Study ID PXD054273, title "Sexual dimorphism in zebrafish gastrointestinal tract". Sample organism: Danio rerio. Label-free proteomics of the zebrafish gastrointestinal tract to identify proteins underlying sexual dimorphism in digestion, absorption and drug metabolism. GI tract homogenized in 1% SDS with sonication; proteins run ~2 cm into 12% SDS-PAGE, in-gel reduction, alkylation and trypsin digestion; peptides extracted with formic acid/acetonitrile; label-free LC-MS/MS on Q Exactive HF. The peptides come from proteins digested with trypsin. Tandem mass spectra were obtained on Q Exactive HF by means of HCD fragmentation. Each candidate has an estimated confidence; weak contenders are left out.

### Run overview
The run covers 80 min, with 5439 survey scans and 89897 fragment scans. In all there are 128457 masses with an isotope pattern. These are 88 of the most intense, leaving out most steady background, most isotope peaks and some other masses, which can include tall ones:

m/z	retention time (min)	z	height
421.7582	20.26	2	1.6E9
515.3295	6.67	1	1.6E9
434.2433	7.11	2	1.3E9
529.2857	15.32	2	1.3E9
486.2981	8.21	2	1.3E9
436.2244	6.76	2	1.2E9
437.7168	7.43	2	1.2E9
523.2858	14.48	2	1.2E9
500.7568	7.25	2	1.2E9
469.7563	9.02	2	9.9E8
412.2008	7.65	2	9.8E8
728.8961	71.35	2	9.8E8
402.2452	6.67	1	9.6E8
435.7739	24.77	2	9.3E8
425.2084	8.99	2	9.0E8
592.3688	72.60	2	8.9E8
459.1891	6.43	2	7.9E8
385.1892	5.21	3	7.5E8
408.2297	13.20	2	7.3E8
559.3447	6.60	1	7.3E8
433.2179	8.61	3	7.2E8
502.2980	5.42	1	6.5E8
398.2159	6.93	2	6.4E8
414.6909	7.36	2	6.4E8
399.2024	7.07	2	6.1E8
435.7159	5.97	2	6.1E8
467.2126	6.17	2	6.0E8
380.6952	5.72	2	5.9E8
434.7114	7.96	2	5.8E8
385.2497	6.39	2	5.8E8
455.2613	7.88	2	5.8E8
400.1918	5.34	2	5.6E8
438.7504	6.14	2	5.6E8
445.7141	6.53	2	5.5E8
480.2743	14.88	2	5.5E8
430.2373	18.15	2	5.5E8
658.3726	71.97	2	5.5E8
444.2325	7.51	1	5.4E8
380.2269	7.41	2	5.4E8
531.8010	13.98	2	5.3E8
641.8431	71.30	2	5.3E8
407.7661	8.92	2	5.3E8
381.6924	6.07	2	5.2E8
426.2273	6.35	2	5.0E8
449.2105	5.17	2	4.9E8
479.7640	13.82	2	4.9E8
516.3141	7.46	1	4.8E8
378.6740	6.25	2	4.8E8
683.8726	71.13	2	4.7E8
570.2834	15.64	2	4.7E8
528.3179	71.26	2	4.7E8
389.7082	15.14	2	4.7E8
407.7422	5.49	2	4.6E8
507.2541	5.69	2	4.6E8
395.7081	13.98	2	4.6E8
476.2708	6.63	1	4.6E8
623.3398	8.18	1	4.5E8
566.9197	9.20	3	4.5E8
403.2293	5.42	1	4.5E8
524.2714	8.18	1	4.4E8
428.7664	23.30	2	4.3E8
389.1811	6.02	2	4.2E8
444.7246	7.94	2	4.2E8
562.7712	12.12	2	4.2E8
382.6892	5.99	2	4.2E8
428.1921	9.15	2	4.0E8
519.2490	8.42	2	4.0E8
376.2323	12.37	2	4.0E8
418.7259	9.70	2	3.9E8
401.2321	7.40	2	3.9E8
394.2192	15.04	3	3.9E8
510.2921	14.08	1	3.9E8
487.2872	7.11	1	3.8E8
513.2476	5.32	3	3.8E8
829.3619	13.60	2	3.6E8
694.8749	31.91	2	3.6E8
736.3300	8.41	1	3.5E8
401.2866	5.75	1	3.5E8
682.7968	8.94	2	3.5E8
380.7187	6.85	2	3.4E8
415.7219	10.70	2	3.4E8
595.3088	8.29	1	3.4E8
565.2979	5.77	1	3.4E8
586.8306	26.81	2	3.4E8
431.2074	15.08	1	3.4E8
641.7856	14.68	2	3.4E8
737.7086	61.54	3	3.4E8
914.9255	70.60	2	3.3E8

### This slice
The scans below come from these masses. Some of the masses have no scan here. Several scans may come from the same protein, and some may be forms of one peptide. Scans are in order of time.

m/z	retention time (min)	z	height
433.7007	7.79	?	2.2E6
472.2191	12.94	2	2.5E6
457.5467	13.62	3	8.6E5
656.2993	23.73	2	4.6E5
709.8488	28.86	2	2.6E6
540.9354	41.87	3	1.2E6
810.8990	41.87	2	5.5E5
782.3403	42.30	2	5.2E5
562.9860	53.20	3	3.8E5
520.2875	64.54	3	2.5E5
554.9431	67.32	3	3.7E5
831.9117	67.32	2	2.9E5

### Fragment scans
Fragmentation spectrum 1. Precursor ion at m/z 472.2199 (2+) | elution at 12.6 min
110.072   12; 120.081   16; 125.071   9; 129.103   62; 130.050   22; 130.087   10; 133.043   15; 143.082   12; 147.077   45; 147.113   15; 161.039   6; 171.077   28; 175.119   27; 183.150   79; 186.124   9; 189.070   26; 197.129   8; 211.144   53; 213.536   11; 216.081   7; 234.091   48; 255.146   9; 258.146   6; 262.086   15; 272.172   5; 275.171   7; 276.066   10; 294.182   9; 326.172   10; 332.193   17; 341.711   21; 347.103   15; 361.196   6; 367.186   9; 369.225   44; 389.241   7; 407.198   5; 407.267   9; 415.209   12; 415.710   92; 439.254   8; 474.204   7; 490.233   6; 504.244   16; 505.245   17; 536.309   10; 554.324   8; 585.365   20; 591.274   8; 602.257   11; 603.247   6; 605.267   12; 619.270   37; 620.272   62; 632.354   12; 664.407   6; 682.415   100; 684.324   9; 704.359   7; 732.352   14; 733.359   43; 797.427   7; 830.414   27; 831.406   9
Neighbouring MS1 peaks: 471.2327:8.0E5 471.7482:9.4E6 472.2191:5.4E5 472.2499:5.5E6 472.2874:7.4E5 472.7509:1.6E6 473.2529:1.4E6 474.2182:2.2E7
Fragment ions: 175.119 = y1 +R, 272.172 = y2 +P, 369.225 = y3 +P, 276.066 = b2 +C[+57.0215]D, 347.103 = b3 +A, 255.146 = y2-NH3, 133.043 = a1
Proposed peptides:
- C[+57.0215]DAIDPPR: 90%
From: CTCK domain-containing protein (muc5.3, A0A8M9QC84)

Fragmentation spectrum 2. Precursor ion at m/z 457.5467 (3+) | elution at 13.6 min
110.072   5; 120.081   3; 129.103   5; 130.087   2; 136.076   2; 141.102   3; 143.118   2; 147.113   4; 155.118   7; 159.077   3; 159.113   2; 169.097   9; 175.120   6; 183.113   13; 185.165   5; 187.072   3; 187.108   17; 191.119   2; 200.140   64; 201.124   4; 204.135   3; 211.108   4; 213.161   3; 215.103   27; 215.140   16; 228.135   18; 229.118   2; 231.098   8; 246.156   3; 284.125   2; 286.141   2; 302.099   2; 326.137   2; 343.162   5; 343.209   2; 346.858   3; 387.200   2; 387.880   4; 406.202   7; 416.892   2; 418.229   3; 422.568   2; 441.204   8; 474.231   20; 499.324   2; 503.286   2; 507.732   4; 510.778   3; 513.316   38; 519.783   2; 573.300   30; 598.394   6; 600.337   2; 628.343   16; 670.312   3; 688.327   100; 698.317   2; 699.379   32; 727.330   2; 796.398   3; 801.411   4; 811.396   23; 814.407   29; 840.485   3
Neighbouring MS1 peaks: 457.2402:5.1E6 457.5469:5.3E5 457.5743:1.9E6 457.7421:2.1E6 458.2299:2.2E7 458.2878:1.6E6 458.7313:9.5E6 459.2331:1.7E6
Fragment ions: no assignments
Proposed peptides: unassigned

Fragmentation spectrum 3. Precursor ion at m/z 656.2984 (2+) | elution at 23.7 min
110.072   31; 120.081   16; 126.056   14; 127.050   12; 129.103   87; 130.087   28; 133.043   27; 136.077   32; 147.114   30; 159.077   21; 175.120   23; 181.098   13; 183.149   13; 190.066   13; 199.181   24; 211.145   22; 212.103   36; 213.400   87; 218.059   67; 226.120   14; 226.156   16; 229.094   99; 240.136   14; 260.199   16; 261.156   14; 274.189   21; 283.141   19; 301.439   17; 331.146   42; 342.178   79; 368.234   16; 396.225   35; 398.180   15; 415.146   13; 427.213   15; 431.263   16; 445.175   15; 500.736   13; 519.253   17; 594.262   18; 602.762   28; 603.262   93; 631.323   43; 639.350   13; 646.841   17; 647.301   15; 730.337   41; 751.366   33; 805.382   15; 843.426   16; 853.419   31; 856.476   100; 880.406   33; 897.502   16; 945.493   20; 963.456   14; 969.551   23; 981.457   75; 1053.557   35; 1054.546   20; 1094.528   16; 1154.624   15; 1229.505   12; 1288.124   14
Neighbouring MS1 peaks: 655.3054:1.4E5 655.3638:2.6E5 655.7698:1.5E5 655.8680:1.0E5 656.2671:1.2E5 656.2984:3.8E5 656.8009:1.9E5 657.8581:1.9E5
Fragment ions: 147.114 = y1 +K, 260.199 = y2 +L, 751.366 = y6, 880.406 = y7 +E, 981.457 = y8 +T, 1094.528 = y9 +L, 218.059 = b2 +C[+57.0215]G, 331.146 = b3 +L, 129.103 = y1-H2O, 130.087 = y1-NH3, 963.456 = y8-H2O, 133.043 = a1, 190.066 = a2, 647.301 = prec-H2O(2+)
Proposed peptides:
- C[+57.0215]GLTETETC[+57.0215]LK: 99%
From: CTCK domain-containing protein (muc5.3, A0A8M9QC84)

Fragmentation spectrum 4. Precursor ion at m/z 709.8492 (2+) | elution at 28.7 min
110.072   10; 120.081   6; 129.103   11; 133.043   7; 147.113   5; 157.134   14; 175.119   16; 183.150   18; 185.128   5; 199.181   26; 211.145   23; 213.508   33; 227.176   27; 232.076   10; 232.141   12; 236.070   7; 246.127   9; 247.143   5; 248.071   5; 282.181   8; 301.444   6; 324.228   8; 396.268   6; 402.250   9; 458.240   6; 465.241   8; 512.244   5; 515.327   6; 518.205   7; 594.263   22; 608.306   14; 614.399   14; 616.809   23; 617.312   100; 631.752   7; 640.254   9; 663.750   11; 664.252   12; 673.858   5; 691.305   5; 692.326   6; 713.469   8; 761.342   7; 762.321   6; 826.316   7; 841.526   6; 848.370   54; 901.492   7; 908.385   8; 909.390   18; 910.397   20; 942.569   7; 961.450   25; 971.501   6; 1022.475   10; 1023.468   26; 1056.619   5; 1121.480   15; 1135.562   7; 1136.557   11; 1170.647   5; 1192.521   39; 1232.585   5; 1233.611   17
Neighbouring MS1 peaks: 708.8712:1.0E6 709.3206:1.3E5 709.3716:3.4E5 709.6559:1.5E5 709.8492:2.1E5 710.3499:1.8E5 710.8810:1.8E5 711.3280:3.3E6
Fragment ions: 236.070 = y2 +C[+57.0215]G, 518.205 = y5 +PGQ, 761.342 = y7 +SR, 848.370 = y8 +S, 961.450 = y9 +I, 1121.480 = y10 +C[+57.0215], 1192.521 = y11 +A, 227.176 = b2 +LL, 458.240 = b4 +AC[+57.0215], 901.492 = b8, 199.181 = a2, 133.043 = imm. C(cam)
Proposed peptides:
- LLAC[+57.0215]ISSRPGQC[+57.0215]G: 99%
From: Small ribosomal subunit protein eS8 (rps8, P62247)

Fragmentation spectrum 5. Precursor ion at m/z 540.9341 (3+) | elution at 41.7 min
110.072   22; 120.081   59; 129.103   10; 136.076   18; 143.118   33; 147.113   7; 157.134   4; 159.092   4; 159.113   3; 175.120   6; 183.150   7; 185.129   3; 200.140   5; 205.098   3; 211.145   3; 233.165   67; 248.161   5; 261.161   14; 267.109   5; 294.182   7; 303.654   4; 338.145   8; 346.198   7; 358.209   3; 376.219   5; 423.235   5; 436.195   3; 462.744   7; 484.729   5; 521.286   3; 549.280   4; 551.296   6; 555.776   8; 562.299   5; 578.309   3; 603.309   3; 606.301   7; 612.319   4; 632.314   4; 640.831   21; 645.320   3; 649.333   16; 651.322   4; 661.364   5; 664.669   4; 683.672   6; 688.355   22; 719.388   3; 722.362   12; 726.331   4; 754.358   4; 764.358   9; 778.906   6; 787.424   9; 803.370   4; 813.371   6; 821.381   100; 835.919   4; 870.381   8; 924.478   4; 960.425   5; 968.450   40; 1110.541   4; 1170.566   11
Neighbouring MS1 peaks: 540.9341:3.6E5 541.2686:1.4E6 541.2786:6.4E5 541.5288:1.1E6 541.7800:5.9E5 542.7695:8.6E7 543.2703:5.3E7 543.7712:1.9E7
Fragment ions: 147.113 = y1 +K, 294.182 = y2 +F, 726.331 = y6, 813.371 = y7 +S, 960.425 = y8 +F, 1170.566 = y10 +PI, 754.358 = y13(2+) +AEH, 185.129 = b2 +IA, 661.364 = b6, 129.103 = y1-H2O, 645.320 = y11-H2O(2+), 157.134 = a2, 338.145 = internal-AEH, 110.072 = imm. H, 120.081 = imm. F
Proposed peptides:
- IAEHPIFSSTEDFK: 99%
From: Sorting nexin 7 (snx7, A0A0R4IBS8)

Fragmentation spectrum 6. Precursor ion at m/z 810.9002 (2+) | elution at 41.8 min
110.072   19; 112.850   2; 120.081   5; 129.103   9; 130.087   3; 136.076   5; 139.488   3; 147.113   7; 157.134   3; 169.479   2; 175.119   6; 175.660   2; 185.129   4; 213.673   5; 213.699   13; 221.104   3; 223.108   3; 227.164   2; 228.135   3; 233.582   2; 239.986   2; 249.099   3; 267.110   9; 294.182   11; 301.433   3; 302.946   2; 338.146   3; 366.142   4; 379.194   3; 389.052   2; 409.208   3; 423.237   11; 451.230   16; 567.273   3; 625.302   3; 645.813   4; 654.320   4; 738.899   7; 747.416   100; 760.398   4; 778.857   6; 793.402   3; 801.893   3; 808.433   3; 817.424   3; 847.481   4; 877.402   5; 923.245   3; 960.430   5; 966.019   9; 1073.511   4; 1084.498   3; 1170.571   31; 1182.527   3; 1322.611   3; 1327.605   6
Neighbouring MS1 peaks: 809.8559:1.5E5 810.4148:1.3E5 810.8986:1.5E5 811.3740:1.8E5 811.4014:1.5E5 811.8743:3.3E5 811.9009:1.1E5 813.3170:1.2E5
The same neutral mass as scan 5, at another charge and at about the same time. Shared peaks include scan 5's b2, y1, y2, y8 and y10.
Fragment ions: 147.113 = y1 +K, 294.182 = y2 +F, 409.208 = y3 +D, 960.430 = y8, 1073.511 = y9 +I, 1170.571 = y10 +P, 654.320 = y11(2+) +H, 185.129 = b2 +IA, 451.230 = b4 +EH, 808.433 = b7 +PIF, 1327.605 = b12, 129.103 = y1-H2O, 130.087 = y1-NH3, 157.134 = a2, 423.237 = a4, 801.893 = prec-H2O(2+), 338.146 = internal-AEH, 110.072 = imm. H, 120.081 = imm. F
Proposed peptides:
- IAEHPIFSSTEDFK: 99%
From: Sorting nexin 7 (snx7, A0A0R4IBS8)

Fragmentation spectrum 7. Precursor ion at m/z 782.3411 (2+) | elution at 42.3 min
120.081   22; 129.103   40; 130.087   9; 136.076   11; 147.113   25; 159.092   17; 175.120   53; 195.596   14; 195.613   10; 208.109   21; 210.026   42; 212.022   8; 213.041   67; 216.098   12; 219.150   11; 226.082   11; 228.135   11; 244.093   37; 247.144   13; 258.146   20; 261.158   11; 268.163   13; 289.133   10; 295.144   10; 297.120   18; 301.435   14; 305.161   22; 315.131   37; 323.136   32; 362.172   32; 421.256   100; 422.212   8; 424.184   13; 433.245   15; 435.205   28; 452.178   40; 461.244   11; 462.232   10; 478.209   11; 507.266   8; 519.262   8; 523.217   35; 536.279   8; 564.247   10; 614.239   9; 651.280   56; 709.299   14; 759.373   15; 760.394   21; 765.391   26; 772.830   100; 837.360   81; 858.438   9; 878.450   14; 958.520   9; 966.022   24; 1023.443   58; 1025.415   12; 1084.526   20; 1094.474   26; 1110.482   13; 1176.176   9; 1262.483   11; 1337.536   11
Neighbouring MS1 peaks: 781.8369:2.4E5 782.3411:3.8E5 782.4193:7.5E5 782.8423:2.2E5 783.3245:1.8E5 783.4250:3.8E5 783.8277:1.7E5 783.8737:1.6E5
Fragment ions: 147.113 = y1 +K, 435.205 = y3 +C[+57.0215]Q, 564.247 = y4 +E, 651.280 = y5 +S, 837.360 = y6 +W, 1023.443 = y7 +W, 1094.474 = y8 +A, 129.103 = y1-H2O, 130.087 = y1-NH3, 258.146 = y2-NH3, 208.109 = b2-H2O, 323.136 = b3-NH3, 452.178 = b4-NH3, 523.217 = b5-NH3, 709.299 = b6-NH3, 772.830 = prec-H2O(2+), 297.120 = internal-NEA-H2O, 315.131 = internal-NEA, 159.092 = imm. W
Proposed peptides:
- QPNEAWWSEC[+57.0215]QK as its M+1 isotope: 99%
From: CTCK domain-containing protein (muc5.3, A0A8M9QC84)

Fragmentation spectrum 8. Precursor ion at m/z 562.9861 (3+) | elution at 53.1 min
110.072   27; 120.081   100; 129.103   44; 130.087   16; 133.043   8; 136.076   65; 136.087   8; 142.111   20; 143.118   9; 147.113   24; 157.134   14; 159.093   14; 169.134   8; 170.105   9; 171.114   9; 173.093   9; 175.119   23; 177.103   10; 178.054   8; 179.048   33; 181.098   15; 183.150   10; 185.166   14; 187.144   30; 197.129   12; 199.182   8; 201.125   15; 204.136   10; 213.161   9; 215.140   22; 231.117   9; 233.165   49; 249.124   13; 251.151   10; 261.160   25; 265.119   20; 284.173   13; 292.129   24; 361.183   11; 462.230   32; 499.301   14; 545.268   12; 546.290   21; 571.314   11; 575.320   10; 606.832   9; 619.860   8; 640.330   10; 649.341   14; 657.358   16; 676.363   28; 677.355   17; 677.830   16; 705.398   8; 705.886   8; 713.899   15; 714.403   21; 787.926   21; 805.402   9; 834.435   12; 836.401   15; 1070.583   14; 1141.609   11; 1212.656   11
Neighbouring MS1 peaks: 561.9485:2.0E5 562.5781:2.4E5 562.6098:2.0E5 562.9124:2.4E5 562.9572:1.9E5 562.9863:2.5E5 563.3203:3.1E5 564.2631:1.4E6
Fragment ions: 147.113 = y1 +K, 499.301 = y4 +SHK, 1070.583 = y9, 571.314 = y10(2+) +A, 1212.656 = y11 +A, 606.832 = y11(2+), 657.358 = y12(2+) +T, 713.899 = y13(2+) +L, 261.160 = b2 +IF, 129.103 = y1-H2O, 130.087 = y1-NH3, 233.165 = a2, 110.072 = imm. H, 120.081 = imm. F, 714.403 = y13(2+) isotope
Proposed peptides:
- IFLTAASEELISHKK: 99%
From: Sorting nexin 7 (snx7, A0A0R4IBS8)

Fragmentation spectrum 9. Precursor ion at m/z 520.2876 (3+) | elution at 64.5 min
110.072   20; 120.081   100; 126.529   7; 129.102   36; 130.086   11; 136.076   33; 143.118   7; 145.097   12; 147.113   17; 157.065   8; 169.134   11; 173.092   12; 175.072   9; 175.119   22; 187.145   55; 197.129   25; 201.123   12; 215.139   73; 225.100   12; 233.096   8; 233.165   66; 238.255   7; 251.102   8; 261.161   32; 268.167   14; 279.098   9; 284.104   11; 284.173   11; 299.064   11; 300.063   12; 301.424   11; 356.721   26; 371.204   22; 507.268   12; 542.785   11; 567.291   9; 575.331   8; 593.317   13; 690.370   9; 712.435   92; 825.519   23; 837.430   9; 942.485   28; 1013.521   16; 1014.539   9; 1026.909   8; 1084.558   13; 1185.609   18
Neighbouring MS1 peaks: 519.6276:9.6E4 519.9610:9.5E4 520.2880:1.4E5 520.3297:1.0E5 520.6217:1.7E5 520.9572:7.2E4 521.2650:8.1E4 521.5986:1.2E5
Compared with scan 8, this peptide measures about 128.10 Da lighter. The peaks in common include that scan's b2 and y1. Moved by the same mass, divided by the ion's charge: that scan's y4 to 371.204 (y3 here), y9 to 942.485 (y8 here), y10(2+) to 507.268 (y9(2+) here), y11 to 1084.558 (y10 here), y11(2+) to 542.785 (y10(2+) here).
Fragment ions: 147.113 = y1 +K, 284.173 = y2 +H, 371.204 = y3 +S, 942.485 = y8, 1013.521 = y9 +A, 507.268 = y9(2+), 1084.558 = y10 +A, 542.785 = y10(2+), 1185.609 = y11 +T, 593.317 = y11(2+), 261.161 = b2 +IF, 129.102 = y1-H2O, 130.086 = y1-NH3, 837.430 = y7-H2O, 233.165 = a2, 110.072 = imm. H, 120.081 = imm. F
Proposed peptides:
- IFLTAASEELISHK: 99%
From: Sorting nexin 7 (snx7, A0A0R4IBS8)

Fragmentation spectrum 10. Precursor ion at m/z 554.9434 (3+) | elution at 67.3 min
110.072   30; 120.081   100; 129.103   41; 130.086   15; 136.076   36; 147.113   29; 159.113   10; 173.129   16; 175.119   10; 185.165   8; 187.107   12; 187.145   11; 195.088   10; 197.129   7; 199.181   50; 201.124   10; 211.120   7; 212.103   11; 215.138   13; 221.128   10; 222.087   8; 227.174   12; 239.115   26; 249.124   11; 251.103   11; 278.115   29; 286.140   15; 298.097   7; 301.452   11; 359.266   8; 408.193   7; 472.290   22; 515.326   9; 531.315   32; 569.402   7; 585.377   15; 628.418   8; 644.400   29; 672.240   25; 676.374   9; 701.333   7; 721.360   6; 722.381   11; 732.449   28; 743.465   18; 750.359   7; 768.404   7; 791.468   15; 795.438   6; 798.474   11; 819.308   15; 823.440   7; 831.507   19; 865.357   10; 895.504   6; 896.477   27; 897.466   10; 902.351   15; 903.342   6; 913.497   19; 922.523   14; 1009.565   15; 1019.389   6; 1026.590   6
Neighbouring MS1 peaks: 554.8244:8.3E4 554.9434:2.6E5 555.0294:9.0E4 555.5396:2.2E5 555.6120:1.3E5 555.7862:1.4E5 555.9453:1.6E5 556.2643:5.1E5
Fragment ions: 147.113 = y1 +K, 359.266 = y3 +LV, 531.315 = y5 +GD, 644.400 = y6 +L, 743.465 = y7 +V, 298.097 = b2 +HC[+57.0215], 672.240 = b6, 819.308 = b7 +F, 129.103 = y1-H2O, 130.086 = y1-NH3, 902.351 = b8-H2O, 286.140 = internal-LGD, 110.072 = imm. H, 120.081 = imm. F
Proposed peptides:
- HC[+57.0215]SGTEFTVLGDLVK: 99%
From: CTCK domain-containing protein (muc5.3, A0A8M9QC84)

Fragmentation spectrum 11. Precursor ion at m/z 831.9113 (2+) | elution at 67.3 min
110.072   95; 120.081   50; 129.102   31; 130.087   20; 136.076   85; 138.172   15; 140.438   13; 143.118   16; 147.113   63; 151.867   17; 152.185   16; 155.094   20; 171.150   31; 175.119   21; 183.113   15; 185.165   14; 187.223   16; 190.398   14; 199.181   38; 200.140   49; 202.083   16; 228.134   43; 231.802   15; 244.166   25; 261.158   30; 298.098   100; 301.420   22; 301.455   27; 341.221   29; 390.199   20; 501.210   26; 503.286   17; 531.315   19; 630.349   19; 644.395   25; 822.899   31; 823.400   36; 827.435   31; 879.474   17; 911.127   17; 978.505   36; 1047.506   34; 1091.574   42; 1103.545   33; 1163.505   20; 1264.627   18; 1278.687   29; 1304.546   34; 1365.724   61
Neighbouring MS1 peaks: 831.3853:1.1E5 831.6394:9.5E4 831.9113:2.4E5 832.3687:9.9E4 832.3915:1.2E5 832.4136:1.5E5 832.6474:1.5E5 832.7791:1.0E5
Same neutral mass as scan 10, at another charge and at about the same time. Shared peaks include that scan's b2, y1, y5 and y6.
Fragment ions: 147.113 = y1 +K, 531.315 = y5, 644.395 = y6 +L, 1278.687 = y12, 1365.724 = y13 +S, 298.098 = b2 +HC[+57.0215], 1304.546 = b12, 129.102 = y1-H2O, 130.087 = y1-NH3, 501.210 = b9-H2O(2+), 822.899 = prec-H2O(2+), 823.400 = prec-NH3(2+), 110.072 = imm. H, 120.081 = imm. F
Proposed peptides:
- HC[+57.0215]SGTEFTVLGDLVK: 90%
From: CTCK domain-containing protein (muc5.3, A0A8M9QC84)

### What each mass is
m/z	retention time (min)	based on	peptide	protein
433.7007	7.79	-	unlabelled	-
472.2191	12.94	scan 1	C[+57.0215]DAIDPPR	muc5.3
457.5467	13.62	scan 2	unlabelled	-
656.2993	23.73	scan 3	C[+57.0215]GLTETETC[+57.0215]LK	muc5.3
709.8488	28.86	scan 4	LLAC[+57.0215]ISSRPGQC[+57.0215]G	rps8
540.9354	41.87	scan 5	IAEHPIFSSTEDFK	snx7
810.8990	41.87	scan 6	IAEHPIFSSTEDFK	snx7
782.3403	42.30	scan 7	QPNEAWWSEC[+57.0215]QK as its M+1 isotope	muc5.3
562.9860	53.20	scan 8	IFLTAASEELISHKK	snx7
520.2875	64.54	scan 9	IFLTAASEELISHK	snx7
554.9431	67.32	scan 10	HC[+57.0215]SGTEFTVLGDLVK	muc5.3
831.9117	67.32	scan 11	HC[+57.0215]SGTEFTVLGDLVK	muc5.3

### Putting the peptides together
- Scans 1, 3, 7, 10 and 11: 4 peptides of CTCK domain-containing protein (muc5.3, A0A8M9QC84). These scans cover residues 122-147 and 5017-5036 of its 5368 residues.
- Scans 5, 6, 8 and 9: 3 peptides of Sorting nexin 7 (snx7, A0A0R4IBS8). These scans cover residues 176-204 of its 469 residues.